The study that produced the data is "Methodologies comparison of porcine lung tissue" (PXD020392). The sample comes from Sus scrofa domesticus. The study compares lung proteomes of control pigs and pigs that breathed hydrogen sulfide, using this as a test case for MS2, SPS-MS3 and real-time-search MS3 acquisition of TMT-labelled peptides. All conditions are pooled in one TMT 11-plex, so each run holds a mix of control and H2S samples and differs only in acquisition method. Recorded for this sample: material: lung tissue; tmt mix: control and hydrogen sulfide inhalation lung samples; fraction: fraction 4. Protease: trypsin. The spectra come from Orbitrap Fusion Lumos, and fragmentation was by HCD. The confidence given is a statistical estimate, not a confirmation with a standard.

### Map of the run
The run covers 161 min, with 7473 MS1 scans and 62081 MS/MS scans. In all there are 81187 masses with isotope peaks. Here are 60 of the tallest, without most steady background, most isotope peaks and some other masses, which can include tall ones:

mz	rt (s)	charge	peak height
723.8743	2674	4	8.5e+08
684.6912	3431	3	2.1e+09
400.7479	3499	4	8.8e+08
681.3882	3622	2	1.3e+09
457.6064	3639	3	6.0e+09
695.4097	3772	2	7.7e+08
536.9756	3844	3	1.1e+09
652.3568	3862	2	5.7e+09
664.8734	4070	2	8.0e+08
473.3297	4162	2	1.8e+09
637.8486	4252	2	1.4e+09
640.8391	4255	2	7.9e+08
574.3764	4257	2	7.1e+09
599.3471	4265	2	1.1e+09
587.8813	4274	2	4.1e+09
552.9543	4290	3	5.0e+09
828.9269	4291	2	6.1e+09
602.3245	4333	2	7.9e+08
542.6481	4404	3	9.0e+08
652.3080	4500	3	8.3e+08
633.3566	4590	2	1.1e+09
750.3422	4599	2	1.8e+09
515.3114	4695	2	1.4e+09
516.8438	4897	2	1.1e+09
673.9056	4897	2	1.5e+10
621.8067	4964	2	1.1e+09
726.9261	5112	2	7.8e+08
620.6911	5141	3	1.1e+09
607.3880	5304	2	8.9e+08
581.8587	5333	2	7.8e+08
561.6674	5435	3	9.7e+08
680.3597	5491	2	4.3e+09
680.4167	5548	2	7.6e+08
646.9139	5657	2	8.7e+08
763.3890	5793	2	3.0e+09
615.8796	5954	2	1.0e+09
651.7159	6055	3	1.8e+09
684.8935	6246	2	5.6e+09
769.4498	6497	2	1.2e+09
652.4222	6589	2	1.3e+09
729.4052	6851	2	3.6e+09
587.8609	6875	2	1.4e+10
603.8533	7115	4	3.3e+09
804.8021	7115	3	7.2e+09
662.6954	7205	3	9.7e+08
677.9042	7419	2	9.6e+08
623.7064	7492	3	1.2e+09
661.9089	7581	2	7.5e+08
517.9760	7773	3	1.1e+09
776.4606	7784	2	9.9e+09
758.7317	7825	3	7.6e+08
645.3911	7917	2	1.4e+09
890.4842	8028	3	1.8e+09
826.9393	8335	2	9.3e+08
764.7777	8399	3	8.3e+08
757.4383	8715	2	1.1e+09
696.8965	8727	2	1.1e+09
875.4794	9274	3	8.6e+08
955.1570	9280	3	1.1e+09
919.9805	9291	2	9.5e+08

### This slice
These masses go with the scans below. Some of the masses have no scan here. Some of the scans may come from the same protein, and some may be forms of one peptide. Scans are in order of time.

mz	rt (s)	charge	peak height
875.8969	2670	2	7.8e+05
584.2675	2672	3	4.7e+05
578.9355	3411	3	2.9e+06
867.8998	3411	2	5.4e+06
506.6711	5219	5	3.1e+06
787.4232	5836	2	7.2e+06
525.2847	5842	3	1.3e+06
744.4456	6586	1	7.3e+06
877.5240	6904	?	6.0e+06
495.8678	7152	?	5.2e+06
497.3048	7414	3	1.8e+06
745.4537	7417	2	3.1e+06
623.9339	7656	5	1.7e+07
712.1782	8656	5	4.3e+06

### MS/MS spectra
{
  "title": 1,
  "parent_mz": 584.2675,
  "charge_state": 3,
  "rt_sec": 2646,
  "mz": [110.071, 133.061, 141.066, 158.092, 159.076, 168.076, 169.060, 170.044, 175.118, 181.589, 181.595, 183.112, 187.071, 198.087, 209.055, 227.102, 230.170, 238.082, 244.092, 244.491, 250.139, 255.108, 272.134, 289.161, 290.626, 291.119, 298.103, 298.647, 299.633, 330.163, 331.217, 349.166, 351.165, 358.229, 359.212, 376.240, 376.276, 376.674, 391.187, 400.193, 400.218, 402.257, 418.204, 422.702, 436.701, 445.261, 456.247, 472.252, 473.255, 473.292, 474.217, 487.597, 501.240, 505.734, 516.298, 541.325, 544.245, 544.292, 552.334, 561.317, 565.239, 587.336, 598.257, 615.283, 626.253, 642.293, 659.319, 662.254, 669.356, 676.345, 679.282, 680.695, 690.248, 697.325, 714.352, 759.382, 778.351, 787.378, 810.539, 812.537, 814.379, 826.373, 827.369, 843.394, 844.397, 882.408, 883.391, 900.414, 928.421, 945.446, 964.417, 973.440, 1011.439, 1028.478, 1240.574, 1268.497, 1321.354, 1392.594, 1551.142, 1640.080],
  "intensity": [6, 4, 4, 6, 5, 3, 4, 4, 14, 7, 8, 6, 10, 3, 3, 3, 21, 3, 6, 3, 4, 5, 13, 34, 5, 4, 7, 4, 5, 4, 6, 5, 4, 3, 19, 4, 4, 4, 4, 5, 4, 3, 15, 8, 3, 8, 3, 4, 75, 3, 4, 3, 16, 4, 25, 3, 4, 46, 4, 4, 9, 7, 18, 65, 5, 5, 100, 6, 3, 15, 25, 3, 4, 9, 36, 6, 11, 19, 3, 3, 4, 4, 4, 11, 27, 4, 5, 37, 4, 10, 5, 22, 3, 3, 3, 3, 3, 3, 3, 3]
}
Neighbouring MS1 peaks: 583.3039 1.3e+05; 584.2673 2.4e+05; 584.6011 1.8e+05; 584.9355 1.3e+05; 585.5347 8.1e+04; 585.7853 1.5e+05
Rank 1: (+229.16)-ENADQGEVNM(+15.99)ENR
Reliability: 99%
Also possible: none
Protein: CD99 antigen (A0A8D1T6T9)
Fragment annotation: 175.118 (y1), 289.161 (y2), 418.204 (y3), 565.239 (y4), 679.282 (y5), 778.351 (y6), 964.417 (y8), 359.212 (b1), 473.255 (b2), 544.292 (b3), 659.319 (b4), 787.378 (b5), 844.397 (b6), 973.440 (b7), 158.092 (y1-NH3), 272.134 (y2-NH3), 400.193 (y3-H2O), 501.240 (y4-CH4SO), 615.283 (y5-CH4SO), 662.254 (y5-NH3), 714.352 (y6-CH4SO), 843.394 (y7-CH4SO), 900.414 (y8-CH4SO), 1028.478 (y9-CH4SO), 642.293 (b4-NH3), 827.369 (b6-NH3), 331.217 (a1), 445.261 (a2), 516.298 (a3), 759.382 (a5), 945.446 (a7), 159.076 (internal AD-CO), 187.071 (internal AD), 244.092 (internal DQ), 230.170 (cleaved tag)

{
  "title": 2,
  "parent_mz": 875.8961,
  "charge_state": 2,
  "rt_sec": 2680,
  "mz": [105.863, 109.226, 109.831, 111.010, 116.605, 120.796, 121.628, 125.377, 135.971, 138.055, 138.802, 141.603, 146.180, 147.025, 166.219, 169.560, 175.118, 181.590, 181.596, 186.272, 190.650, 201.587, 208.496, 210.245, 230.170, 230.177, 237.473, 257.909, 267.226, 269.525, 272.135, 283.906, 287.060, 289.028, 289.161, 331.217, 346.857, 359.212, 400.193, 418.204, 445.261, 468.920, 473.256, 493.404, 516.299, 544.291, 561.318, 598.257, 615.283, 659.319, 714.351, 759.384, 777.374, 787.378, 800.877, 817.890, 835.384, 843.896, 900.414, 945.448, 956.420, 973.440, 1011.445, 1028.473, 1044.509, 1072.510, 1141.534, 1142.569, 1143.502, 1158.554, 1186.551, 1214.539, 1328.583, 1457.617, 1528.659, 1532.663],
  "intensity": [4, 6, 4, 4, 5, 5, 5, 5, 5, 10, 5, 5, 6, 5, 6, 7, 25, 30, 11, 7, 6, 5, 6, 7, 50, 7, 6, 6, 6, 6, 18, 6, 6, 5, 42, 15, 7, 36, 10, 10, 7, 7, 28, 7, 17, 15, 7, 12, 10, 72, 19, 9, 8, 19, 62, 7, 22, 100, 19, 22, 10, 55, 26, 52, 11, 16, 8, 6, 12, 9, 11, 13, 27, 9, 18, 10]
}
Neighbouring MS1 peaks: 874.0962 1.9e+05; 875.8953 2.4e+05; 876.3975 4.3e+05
The same neutral mass as scan 1, at another charge. The peaks in common include that scan's b2, b3, b4, b5, b7, y1, y2 and y3.
Rank 1: (+229.16)-ENADQGEVNM(+15.99)ENR
Reliability: 99%
Also possible: none
Protein: CD99 antigen (A0A8D1T6T9)
Fragment annotation: 175.118 (y1), 289.161 (y2), 418.204 (y3), 359.212 (b1), 473.256 (b2), 544.291 (b3), 659.319 (b4), 787.378 (b5), 973.440 (b7), 1072.510 (b8), 1186.551 (b9), 272.135 (y2-NH3), 400.193 (y3-H2O), 615.283 (y5-CH4SO), 714.351 (y6-CH4SO), 900.414 (y8-CH4SO), 1028.473 (y9-CH4SO), 1143.502 (y10-CH4SO), 1214.539 (y11-CH4SO), 1328.583 (y12-CH4SO), 956.420 (b7-NH3), 331.217 (a1), 445.261 (a2), 516.299 (a3), 759.384 (a5), 945.448 (a7), 1044.509 (a8), 1158.554 (a9), 843.896 (prec-CH4SO++), 230.170 (cleaved tag)

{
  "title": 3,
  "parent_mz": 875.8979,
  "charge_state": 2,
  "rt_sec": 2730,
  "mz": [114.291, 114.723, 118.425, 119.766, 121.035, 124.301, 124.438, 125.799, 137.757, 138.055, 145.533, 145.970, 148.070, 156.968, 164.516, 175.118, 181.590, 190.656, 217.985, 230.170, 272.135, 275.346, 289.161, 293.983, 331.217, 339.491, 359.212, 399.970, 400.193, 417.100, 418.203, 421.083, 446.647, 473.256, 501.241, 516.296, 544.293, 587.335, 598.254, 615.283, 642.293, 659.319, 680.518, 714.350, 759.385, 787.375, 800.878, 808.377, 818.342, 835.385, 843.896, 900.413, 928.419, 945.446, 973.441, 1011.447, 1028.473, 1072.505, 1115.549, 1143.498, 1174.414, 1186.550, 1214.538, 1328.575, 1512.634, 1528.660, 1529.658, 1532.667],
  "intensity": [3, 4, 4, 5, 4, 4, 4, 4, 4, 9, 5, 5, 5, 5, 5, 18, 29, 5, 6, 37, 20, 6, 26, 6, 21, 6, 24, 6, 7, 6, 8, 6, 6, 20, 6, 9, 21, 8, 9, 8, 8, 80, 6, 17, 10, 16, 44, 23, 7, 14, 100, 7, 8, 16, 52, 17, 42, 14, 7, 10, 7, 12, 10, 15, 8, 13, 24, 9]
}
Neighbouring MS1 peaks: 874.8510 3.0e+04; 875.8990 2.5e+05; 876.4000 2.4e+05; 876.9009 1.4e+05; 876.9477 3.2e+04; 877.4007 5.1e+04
The same neutral mass as scan 1, in a different charge state. Recurring here: scan 1's b2, b3, b4, b5, b7, y1, y2 and y3.
Rank 1: (+229.16)-ENADQGEVNM(+15.99)ENR
Reliability: 99%
Also possible: none
Protein: CD99 antigen (A0A8D1T6T9)
Fragment annotation: 175.118 (y1), 289.161 (y2), 418.203 (y3), 359.212 (b1), 473.256 (b2), 544.293 (b3), 659.319 (b4), 787.375 (b5), 973.441 (b7), 1072.505 (b8), 1186.550 (b9), 272.135 (y2-NH3), 400.193 (y3-H2O), 501.241 (y4-CH4SO), 615.283 (y5-CH4SO), 714.350 (y6-CH4SO), 900.413 (y8-CH4SO), 1028.473 (y9-CH4SO), 1143.498 (y10-CH4SO), 1214.538 (y11-CH4SO), 1328.575 (y12-CH4SO), 642.293 (b4-NH3), 331.217 (a1), 516.296 (a3), 759.385 (a5), 945.446 (a7), 843.896 (prec-CH4SO++), 230.170 (cleaved tag)

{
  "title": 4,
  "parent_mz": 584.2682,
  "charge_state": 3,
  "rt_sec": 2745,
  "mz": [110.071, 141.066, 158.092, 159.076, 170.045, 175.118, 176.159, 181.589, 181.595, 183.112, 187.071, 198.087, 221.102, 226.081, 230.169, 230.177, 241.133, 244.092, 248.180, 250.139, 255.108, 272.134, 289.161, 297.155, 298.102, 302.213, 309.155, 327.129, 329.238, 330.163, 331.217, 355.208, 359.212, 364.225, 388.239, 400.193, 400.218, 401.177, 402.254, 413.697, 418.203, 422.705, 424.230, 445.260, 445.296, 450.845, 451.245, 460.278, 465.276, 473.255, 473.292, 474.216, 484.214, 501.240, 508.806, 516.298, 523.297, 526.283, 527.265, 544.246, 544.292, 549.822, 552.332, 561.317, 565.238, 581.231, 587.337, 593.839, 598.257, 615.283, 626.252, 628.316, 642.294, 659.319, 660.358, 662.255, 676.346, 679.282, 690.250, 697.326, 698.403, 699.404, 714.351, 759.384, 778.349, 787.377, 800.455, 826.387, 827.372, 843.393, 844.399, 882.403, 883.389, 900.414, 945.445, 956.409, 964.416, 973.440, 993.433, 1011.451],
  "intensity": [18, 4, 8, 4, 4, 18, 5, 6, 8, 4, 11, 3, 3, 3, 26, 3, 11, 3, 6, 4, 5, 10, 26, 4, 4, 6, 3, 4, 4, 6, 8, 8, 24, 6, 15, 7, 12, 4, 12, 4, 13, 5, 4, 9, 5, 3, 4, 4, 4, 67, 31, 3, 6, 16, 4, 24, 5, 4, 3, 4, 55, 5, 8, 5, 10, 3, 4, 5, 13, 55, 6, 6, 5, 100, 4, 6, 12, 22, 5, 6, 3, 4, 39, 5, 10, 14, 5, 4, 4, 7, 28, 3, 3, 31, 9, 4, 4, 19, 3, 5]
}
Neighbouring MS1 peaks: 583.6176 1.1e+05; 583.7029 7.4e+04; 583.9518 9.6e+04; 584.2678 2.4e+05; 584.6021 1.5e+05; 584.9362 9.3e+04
The same neutral mass as scan 3, in a different charge state and at about the same time. The peaks in common include that scan's b2, b3, b4, b5, b7, y1, y2 and y3.
Rank 1: (+229.16)-ENADQGEVNM(+15.99)ENR
Reliability: 99%
Also possible: none
Protein: CD99 antigen (A0A8D1T6T9)
Fragment annotation: 175.118 (y1), 289.161 (y2), 418.203 (y3), 565.238 (y4), 679.282 (y5), 778.349 (y6), 964.416 (y8), 359.212 (b1), 473.255 (b2), 544.292 (b3), 659.319 (b4), 787.377 (b5), 844.399 (b6), 973.440 (b7), 158.092 (y1-NH3), 272.134 (y2-NH3), 400.193 (y3-H2O), 401.177 (y3-NH3), 501.240 (y4-CH4SO), 615.283 (y5-CH4SO), 662.255 (y5-NH3), 714.351 (y6-CH4SO), 843.393 (y7-CH4SO), 900.414 (y8-CH4SO), 526.283 (b3-H2O), 527.265 (b3-NH3), 642.294 (b4-NH3), 826.387 (b6-H2O), 827.372 (b6-NH3), 956.409 (b7-NH3), 331.217 (a1), 445.260 (a2), 516.298 (a3), 759.384 (a5), 945.445 (a7), 159.076 (internal AD-CO), 187.071 (internal AD), 244.092 (internal DQ), 230.169 (cleaved tag)

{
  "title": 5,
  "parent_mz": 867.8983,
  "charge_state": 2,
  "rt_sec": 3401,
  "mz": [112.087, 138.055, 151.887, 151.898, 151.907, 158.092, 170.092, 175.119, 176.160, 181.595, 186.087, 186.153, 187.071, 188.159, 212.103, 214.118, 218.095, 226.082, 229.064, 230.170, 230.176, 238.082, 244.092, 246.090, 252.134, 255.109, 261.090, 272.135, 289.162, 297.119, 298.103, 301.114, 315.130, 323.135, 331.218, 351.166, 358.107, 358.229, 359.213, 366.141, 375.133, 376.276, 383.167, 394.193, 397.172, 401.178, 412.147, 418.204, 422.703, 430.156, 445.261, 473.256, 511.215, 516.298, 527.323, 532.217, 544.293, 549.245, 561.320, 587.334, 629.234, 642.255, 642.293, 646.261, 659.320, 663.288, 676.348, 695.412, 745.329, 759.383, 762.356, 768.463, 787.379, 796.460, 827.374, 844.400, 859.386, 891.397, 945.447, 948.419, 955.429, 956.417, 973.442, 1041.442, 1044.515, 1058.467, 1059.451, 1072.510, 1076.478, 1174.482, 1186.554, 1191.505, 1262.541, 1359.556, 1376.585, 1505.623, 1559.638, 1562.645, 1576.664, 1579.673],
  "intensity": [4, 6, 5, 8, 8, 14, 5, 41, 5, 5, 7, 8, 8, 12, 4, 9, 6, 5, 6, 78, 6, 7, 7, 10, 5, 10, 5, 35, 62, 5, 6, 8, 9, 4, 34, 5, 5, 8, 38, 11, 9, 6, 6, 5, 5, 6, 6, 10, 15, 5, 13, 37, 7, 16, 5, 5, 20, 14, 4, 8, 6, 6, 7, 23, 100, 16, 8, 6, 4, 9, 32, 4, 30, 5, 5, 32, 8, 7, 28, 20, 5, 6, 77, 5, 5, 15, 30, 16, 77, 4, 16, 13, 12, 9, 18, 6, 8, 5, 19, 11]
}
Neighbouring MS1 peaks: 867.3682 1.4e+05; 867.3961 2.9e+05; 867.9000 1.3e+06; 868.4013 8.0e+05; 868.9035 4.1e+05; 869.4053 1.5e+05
Against scan 2, the neutral mass is about 16.00 Da lighter. The peaks in common include that scan's b4, b5, b7, b8, b9, y1, y2 and y3.
Rank 1: (+229.16)-ENADQGEVNMENR
Reliability: 99%
Also possible: none
Protein: CD99 antigen (A0A8D1T6T9)
Fragment annotation: 175.119 (y1), 289.162 (y2), 418.204 (y3), 549.245 (y4), 663.288 (y5), 762.356 (y6), 891.397 (y7), 948.419 (y8), 1076.478 (y9), 1191.505 (y10), 1262.541 (y11), 1376.585 (y12), 359.213 (b1), 473.256 (b2), 544.293 (b3), 659.320 (b4), 787.379 (b5), 844.400 (b6), 973.442 (b7), 1072.510 (b8), 1186.554 (b9), 158.092 (y1-NH3), 272.135 (y2-NH3), 401.178 (y3-NH3), 532.217 (y4-NH3), 646.261 (y5-NH3), 745.329 (y6-NH3), 1058.467 (y9-H2O), 1059.451 (y9-NH3), 1174.482 (y10-NH3), 1359.556 (y12-NH3), 642.293 (b4-NH3), 827.374 (b6-NH3), 955.429 (b7-H2O), 956.417 (b7-NH3), 331.218 (a1), 445.261 (a2), 516.298 (a3), 759.383 (a5), 945.447 (a7), 1044.515 (a8), 859.386 (prec-NH3++), 186.087 (internal NA), 187.071 (internal AD), 214.118 (internal VN), 218.095 (internal NM-CO), 244.092 (internal DQ), 246.090 (internal NM), 261.090 (internal ME), 301.114 (internal NAD), 315.130 (internal ADQ), 375.133 (internal NME), 430.156 (internal DQGE), 112.087 (imm(R-NH3)), 230.170 (cleaved tag)

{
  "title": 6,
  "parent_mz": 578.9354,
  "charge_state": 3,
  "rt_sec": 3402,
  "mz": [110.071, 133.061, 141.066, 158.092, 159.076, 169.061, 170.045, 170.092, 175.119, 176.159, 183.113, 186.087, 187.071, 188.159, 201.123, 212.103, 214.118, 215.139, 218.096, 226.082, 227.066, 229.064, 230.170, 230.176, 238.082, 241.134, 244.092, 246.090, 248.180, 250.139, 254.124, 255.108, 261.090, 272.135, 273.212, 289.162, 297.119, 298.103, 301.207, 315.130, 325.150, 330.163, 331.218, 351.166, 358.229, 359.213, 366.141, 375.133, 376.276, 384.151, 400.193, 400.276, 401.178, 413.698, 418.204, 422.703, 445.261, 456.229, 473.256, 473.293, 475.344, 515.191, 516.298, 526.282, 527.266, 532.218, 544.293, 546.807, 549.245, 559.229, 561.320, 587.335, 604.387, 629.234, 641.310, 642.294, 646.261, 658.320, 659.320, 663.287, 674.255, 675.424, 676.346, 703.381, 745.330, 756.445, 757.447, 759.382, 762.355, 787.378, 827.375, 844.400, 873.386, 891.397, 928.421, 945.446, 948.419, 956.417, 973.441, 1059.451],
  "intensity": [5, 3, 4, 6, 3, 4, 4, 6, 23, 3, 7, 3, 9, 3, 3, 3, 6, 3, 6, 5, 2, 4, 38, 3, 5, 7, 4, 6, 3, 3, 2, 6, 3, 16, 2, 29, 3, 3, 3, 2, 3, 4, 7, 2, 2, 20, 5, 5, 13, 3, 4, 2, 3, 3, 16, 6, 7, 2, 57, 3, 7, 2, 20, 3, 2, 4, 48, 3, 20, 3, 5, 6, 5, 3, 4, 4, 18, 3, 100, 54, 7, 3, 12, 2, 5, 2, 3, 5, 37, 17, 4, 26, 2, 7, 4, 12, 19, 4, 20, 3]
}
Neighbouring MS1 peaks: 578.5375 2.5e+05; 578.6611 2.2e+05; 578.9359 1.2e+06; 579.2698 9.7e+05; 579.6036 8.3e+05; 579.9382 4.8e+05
The same neutral mass as scan 5, at another charge and at about the same time. Shared peaks include scan 5's y1, y2, y3, y4, y5, y6, y7 and y8.
Rank 1: (+229.16)-ENADQGEVNMENR
Reliability: 99%
Also possible: none
Protein: CD99 antigen (A0A8D1T6T9)
Fragment annotation: 175.119 (y1), 289.162 (y2), 418.204 (y3), 549.245 (y4), 663.287 (y5), 762.355 (y6), 891.397 (y7), 948.419 (y8), 359.213 (b1), 473.256 (b2), 544.293 (b3), 659.320 (b4), 787.378 (b5), 844.400 (b6), 973.441 (b7), 158.092 (y1-NH3), 272.135 (y2-NH3), 400.193 (y3-H2O), 401.178 (y3-NH3), 532.218 (y4-NH3), 646.261 (y5-NH3), 745.330 (y6-NH3), 873.386 (y7-H2O), 1059.451 (y9-NH3), 456.229 (b2-NH3), 526.282 (b3-H2O), 527.266 (b3-NH3), 641.310 (b4-H2O), 642.294 (b4-NH3), 827.375 (b6-NH3), 956.417 (b7-NH3), 331.218 (a1), 445.261 (a2), 516.298 (a3), 759.382 (a5), 945.446 (a7), 159.076 (internal AD-CO), 186.087 (internal NA), 187.071 (internal AD), 214.118 (internal VN), 218.096 (internal NM-CO), 244.092 (internal DQ), 246.090 (internal NM), 261.090 (internal ME), 315.130 (internal ADQ), 375.133 (internal NME), 230.170 (cleaved tag)

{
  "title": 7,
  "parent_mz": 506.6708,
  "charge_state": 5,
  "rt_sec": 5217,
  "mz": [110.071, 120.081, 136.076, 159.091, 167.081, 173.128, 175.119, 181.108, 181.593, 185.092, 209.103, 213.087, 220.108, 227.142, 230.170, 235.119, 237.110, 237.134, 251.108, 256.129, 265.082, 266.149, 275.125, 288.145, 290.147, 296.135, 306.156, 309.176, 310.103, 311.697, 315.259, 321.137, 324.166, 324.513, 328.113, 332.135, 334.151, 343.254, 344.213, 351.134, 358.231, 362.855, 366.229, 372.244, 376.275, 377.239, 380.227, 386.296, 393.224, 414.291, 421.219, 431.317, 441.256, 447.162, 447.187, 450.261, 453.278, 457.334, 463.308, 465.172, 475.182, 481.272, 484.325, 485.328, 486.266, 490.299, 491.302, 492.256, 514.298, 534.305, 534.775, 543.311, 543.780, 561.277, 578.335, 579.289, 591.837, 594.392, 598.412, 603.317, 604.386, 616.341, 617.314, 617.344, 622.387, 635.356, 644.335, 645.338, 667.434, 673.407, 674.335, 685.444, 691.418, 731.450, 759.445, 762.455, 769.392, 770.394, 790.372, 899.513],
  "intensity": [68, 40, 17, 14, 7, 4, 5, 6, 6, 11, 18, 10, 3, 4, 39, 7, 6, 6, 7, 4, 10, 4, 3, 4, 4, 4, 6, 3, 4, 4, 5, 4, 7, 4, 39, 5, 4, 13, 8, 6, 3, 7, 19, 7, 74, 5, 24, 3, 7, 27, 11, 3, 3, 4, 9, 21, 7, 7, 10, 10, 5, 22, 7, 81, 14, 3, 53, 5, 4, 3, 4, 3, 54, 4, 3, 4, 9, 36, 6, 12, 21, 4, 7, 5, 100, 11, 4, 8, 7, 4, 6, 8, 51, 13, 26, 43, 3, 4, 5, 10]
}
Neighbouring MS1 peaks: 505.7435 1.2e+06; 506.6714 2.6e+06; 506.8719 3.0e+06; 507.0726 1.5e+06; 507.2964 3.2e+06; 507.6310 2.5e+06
Rank 1: (+229.16)-LAAHHPDDFNPSVHASLDK(+229.16)
Reliability: 99%
Also possible: none
Protein: Hemoglobin subunit alpha (HBA, P01965) (or a close relative)
Fragment annotation: 376.275 (y1), 491.302 (y2), 604.386 (y3), 691.418 (y4), 762.455 (y5), 899.513 (y6), 450.261 (y6++), 543.311 (y8++), 591.837 (y9++), 343.254 (b1), 414.291 (b2), 485.328 (b3), 622.387 (b4), 311.697 (b4++), 759.445 (b5), 380.227 (b5++), 486.266 (b7++), 324.513 (b7+++), 543.780 (b8++), 362.855 (b8+++), 617.314 (b9++), 674.335 (b10++), 673.407 (y4-H2O), 441.256 (y6-H2O++), 534.305 (y8-H2O++), 534.775 (b8-H2O++), 315.259 (a1), 386.296 (a2), 457.334 (a3), 594.392 (a4), 731.450 (a5), 167.081 (internal PS-H2O), 181.108 (internal AH-CO), 185.092 (internal PS), 209.103 (internal AH), 213.087 (internal PD), 235.119 (internal HP), 237.134 (internal VH), 275.125 (internal HH), 296.135 (internal HAS), 306.156 (internal SVH-H2O), 324.166 (internal SVH), 328.113 (internal PDD), 421.219 (internal PSVH), 465.172 (internal HPDD), 475.182 (internal PDDF), 492.256 (internal PSVHA), 579.289 (internal PSVHAS), 110.071 (imm(H)), 120.081 (imm(F)), 230.170 (cleaved tag)

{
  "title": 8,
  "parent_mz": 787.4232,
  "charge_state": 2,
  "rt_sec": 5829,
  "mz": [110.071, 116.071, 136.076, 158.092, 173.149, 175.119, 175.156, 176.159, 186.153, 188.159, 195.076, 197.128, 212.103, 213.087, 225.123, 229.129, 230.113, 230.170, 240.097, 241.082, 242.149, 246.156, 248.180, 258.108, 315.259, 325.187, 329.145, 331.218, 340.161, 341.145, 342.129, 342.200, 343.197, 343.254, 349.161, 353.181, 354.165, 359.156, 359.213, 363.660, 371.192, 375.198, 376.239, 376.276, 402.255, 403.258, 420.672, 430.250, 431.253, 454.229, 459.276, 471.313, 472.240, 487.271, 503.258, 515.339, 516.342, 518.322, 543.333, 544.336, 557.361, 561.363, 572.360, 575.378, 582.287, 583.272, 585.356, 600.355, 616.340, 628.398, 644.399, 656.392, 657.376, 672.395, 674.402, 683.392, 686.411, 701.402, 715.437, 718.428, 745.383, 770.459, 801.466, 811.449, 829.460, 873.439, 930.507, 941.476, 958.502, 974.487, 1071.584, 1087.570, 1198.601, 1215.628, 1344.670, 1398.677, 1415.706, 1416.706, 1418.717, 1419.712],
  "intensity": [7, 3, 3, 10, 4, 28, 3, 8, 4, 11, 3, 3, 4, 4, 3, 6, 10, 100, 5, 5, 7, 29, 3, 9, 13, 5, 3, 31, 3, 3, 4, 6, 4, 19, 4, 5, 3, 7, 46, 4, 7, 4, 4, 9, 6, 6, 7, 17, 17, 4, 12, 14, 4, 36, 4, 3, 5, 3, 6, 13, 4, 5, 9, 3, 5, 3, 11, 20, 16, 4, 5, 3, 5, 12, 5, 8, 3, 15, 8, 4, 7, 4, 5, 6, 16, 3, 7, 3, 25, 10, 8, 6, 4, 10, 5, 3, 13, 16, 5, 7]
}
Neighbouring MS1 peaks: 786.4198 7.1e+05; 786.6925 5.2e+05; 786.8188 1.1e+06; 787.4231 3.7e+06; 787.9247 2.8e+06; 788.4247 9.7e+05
Rank 1: (+229.16)-EQLTQELQEAR
Reliability: 99%
Also possible: none
Protein: GRIP1 associated protein 1 (GRIPAP1, A0A8D0V185)
Fragment annotation: 175.119 (y1), 246.156 (y2), 375.198 (y3), 503.258 (y4), 616.340 (y5), 745.383 (y6), 873.439 (y7), 974.487 (y8), 1087.570 (y9), 1215.628 (y10), 359.213 (b1), 487.271 (b2), 600.355 (b3), 701.402 (b4), 829.460 (b5), 958.502 (b6), 1071.584 (b7), 158.092 (y1-NH3), 229.129 (y2-NH3), 1198.601 (y10-NH3), 683.392 (b4-H2O), 811.449 (b5-H2O), 941.476 (b6-NH3), 331.218 (a1), 459.276 (a2), 572.360 (a3), 801.466 (a5), 930.507 (a6), 212.103 (internal TQ-H2O), 230.113 (internal TQ), 240.097 (internal QE-H2O), 242.149 (internal QL), 258.108 (internal QE), 325.187 (internal QLT-H2O), 329.145 (internal QEA), 341.145 (internal TQE-H2O), 343.197 (internal QLT), 353.181 (internal QEL-H2O), 359.156 (internal TQE), 371.192 (internal QEL), 472.240 (internal LTQE), 230.170 (cleaved tag)

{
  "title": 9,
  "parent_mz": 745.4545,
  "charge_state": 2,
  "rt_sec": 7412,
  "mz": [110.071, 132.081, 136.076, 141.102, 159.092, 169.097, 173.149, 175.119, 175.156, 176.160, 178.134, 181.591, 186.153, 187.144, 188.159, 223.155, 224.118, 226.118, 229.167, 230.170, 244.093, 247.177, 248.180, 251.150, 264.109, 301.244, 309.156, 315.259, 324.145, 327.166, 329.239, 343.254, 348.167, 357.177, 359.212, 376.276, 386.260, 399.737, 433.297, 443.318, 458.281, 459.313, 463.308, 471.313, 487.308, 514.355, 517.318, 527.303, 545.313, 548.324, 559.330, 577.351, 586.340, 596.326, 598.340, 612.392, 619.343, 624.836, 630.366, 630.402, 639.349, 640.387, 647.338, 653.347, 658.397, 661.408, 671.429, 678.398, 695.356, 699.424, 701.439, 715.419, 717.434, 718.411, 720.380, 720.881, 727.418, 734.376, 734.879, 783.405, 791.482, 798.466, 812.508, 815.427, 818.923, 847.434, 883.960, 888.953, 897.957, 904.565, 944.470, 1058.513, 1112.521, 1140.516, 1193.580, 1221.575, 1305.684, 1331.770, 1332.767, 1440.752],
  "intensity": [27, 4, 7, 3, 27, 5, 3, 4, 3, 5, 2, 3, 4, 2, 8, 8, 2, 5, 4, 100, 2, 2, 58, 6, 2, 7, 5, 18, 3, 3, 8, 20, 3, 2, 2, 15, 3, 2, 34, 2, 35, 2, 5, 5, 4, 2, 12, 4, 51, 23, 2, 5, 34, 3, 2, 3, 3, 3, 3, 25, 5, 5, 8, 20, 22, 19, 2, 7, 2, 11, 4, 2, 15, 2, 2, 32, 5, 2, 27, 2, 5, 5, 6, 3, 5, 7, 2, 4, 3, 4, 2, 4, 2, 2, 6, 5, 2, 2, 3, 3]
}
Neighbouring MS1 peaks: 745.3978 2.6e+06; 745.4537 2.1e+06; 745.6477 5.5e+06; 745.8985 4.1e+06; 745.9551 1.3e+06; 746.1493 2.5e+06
Rank 1: (+229.16)-LQDILTNSK(+229.16)
Reliability: 90%
Also possible: none
Protein: GRIP1 associated protein 1 (GRIPAP1, A0A8D0V185)
Fragment annotation: 376.276 (y1), 463.308 (y2), 577.351 (y3), 678.398 (y4), 791.482 (y5), 904.565 (y6), 343.254 (b1), 471.313 (b2), 586.340 (b3), 699.424 (b4), 812.508 (b5), 315.259 (a1), 443.318 (a2), 671.429 (a4), 230.170 (cleaved tag)

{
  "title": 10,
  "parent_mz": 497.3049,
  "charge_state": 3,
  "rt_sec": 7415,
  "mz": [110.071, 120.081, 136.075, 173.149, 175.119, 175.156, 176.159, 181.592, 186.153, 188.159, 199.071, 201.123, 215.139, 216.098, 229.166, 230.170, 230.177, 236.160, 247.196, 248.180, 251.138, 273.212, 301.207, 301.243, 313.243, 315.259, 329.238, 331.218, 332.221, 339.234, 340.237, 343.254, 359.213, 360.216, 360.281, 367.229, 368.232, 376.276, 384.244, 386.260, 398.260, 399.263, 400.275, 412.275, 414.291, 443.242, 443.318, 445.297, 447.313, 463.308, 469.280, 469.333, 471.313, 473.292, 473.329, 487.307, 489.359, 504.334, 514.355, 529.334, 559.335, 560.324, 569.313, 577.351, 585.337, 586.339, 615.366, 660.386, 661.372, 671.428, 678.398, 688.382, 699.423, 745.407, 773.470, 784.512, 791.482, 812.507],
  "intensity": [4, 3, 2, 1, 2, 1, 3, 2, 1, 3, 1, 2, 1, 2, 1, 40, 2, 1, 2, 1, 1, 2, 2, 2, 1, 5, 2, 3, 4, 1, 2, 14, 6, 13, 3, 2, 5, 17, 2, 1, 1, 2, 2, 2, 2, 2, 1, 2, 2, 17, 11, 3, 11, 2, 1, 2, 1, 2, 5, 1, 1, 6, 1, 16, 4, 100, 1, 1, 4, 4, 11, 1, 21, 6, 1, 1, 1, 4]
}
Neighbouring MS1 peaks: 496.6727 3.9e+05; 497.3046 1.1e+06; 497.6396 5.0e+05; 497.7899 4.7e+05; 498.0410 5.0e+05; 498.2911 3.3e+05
Same neutral mass as scan 9, in a different charge state and at about the same time. The peaks in common include scan 9's b3, b4, b5, y1, y2, y3, y4 and y5.
Rank 1: (+229.16)-LQDILTNSK(+229.16)
Reliability: 99%
Also possible: none
Protein: GRIP1 associated protein 1 (GRIPAP1, A0A8D0V185)
Fragment annotation: 376.276 (y1), 463.308 (y2), 577.351 (y3), 678.398 (y4), 791.482 (y5), 343.254 (b1), 471.313 (b2), 586.339 (b3), 699.423 (b4), 812.507 (b5), 445.297 (y2-H2O), 559.335 (y3-H2O), 560.324 (y3-NH3), 660.386 (y4-H2O), 661.372 (y4-NH3), 773.470 (y5-H2O), 569.313 (b3-NH3), 315.259 (a1), 443.318 (a2), 671.428 (a4), 784.512 (a5), 215.139 (internal LT), 216.098 (internal TN), 230.170 (cleaved tag)

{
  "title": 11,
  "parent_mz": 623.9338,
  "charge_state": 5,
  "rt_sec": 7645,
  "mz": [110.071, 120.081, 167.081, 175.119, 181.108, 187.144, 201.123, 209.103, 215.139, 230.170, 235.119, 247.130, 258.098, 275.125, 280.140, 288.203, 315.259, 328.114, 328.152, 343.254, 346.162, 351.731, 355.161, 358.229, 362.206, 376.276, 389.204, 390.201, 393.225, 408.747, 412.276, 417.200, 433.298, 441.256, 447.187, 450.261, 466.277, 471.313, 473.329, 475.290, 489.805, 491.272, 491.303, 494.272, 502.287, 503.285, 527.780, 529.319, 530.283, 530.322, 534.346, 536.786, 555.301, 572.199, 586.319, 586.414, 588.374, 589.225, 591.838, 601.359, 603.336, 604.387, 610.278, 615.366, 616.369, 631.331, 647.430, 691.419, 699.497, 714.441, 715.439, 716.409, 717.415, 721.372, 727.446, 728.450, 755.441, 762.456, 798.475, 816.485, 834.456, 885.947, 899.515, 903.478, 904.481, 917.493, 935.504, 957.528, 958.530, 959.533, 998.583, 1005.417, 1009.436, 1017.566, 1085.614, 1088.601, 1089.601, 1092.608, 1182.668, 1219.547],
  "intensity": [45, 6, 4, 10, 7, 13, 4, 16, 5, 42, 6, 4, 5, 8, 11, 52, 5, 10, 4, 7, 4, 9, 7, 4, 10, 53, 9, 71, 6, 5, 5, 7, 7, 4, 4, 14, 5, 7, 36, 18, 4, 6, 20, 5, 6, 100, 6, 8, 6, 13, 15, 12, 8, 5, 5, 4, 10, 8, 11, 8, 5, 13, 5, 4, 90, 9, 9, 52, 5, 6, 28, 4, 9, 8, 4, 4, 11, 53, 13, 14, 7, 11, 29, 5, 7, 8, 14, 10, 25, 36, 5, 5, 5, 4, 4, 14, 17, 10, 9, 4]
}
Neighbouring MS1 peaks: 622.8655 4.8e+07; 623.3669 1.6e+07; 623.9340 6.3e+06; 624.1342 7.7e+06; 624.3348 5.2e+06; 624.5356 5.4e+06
Against scan 7, the neutral mass is about 586.32 Da heavier. Recurring here: scan 7's y1, y2, y3, y4, y5, y6, y6++ and y9++.
Rank 1: (+229.16)-C(+57.02)LLVTLAAHHPDDFNPSVHASLDK(+229.16)
Reliability: 99%
Also possible: none
Protein: Hemoglobin subunit alpha (HBA, P01965) (or a close relative)
Fragment annotation: 376.276 (y1), 491.303 (y2), 604.387 (y3), 691.419 (y4), 762.456 (y5), 899.515 (y6), 450.261 (y6++), 998.583 (y7), 1085.614 (y8), 1182.668 (y9), 591.838 (y9++), 885.947 (y14++), 390.201 (b1), 503.285 (b2), 616.369 (b3), 715.439 (b4), 816.485 (b5), 441.256 (y6-H2O++), 798.475 (b5-H2O), 362.206 (a1), 475.290 (a2), 588.374 (a3), 181.108 (internal AH-CO), 187.144 (internal TL-CO), 201.123 (internal VT), 209.103 (internal AH), 215.139 (internal TL), 235.119 (internal HP), 247.130 (internal HH-CO), 275.125 (internal HH), 280.140 (internal AAH), 328.114 (internal PDD), 346.162 (internal AHH), 393.225 (internal LAAH), 417.200 (internal AAHH), 589.225 (internal PDDFN), 110.071 (imm(H)), 120.081 (imm(F)), 230.170 (cleaved tag)

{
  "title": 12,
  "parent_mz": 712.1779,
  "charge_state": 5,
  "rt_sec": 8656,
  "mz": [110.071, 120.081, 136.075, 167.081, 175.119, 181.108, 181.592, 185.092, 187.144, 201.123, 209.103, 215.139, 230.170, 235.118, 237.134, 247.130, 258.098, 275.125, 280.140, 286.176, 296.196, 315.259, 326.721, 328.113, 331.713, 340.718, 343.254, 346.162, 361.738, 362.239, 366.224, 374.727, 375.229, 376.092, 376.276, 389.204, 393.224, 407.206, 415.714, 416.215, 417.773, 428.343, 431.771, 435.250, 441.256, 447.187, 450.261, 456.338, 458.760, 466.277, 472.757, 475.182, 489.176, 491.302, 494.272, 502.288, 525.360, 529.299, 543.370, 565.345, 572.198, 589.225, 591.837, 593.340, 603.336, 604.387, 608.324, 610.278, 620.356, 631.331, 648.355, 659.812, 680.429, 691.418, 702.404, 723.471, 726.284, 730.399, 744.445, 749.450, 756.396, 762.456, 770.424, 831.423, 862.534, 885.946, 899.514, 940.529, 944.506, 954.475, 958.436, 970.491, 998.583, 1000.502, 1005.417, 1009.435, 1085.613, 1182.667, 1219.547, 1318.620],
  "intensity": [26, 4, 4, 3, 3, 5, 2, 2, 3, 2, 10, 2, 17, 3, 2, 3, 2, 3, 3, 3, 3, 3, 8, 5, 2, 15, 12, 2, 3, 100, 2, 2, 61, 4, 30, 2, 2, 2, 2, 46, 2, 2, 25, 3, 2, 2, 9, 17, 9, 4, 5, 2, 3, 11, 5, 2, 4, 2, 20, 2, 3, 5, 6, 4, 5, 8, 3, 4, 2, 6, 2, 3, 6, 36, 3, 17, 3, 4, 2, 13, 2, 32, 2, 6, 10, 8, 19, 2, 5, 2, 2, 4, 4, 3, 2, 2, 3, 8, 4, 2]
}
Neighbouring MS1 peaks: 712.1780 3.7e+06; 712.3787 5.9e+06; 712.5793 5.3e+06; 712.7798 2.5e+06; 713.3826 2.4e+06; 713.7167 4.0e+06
Against scan 11, the neutral mass is about 441.22 Da heavier. The peaks in common include that scan's y5, y6, y6++, y7, y8, y9, y9++ and y14++. Shifted by that mass: scan 11's b1 to 831.423 (b5 here), b2 to 944.506 (b6 here).
Rank 1: (+229.16)-LLSHC(+47.98)LLVTLAAHHPDDFNPSVHASLDK(+229.16)
Reliability: 90%
Also possible: none
Protein: Hemoglobin subunit alpha (HBA, P01965) (or a close relative)
Fragment annotation: 376.276 (y1), 491.302 (y2), 604.387 (y3), 691.418 (y4), 762.456 (y5), 899.514 (y6), 450.261 (y6++), 998.583 (y7), 1085.613 (y8), 1182.667 (y9), 591.837 (y9++), 885.946 (y14++), 954.475 (y15++), 343.254 (b1), 456.338 (b2), 543.370 (b3), 680.429 (b4), 340.718 (b4++), 831.423 (b5), 416.215 (b5++), 944.506 (b6), 472.757 (b6++), 529.299 (b7++), 744.445 (y5-H2O), 441.256 (y6-H2O++), 525.360 (b3-H2O), 331.713 (b4-H2O++), 407.206 (b5-H2O++), 620.356 (b9-H2O++), 315.259 (a1), 428.343 (a2), 167.081 (internal PS-H2O), 181.108 (internal AH-CO), 185.092 (internal PS), 187.144 (internal TL-CO), 201.123 (internal LS), 209.103 (internal AH), 215.139 (internal TL), 235.118 (internal HP), 237.134 (internal VH), 247.130 (internal HH-CO), 275.125 (internal HH), 280.140 (internal AAH), 286.176 (internal TLA), 328.113 (internal PDD), 346.162 (internal AHH), 376.092 (internal SHC(+47.98)), 393.224 (internal LAAH), 475.182 (internal PDDF), 489.176 (internal LSHC(+47.98)), 589.225 (internal PDDFN), 110.071 (imm(H)), 120.081 (imm(F)), 230.170 (cleaved tag)

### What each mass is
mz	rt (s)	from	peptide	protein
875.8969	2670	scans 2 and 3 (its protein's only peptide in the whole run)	(+229.16)-ENADQGEVNM(+15.99)ENR	CD99 antigen (A0A8D1T6T9) (rests on one peptide)
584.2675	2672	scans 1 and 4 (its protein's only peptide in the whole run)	(+229.16)-ENADQGEVNM(+15.99)ENR	CD99 antigen (A0A8D1T6T9) (rests on one peptide)
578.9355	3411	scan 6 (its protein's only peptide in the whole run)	(+229.16)-ENADQGEVNMENR	CD99 antigen (A0A8D1T6T9) (rests on one peptide)
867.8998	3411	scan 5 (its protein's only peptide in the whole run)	(+229.16)-ENADQGEVNMENR	CD99 antigen (A0A8D1T6T9) (rests on one peptide)
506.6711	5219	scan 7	(+229.16)-LAAHHPDDFNPSVHASLDK(+229.16)	HBA (or a close relative)
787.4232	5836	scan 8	(+229.16)-EQLTQELQEAR	GRIPAP1
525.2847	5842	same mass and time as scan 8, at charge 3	(+229.16)-EQLTQELQEAR	GRIPAP1
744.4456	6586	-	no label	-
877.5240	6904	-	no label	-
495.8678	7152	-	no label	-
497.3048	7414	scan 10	(+229.16)-LQDILTNSK(+229.16)	GRIPAP1
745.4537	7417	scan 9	(+229.16)-LQDILTNSK(+229.16)	GRIPAP1
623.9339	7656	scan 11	(+229.16)-C(+57.02)LLVTLAAHHPDDFNPSVHASLDK(+229.16)	HBA (or a close relative)
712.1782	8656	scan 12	(+229.16)-LLSHC(+47.98)LLVTLAAHHPDDFNPSVHASLDK(+229.16)	HBA (or a close relative)

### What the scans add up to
- Scans 7, 11 and 12: 3 peptides of Hemoglobin subunit alpha (HBA, P01965). These scans cover residues 100-127 of its 141 residues.
- Scans 8, 9 and 10: 2 peptides of GRIP1 associated protein 1 (GRIPAP1, A0A8D0V185). These scans cover residues 410-420 and 629-637 of its 838 residues.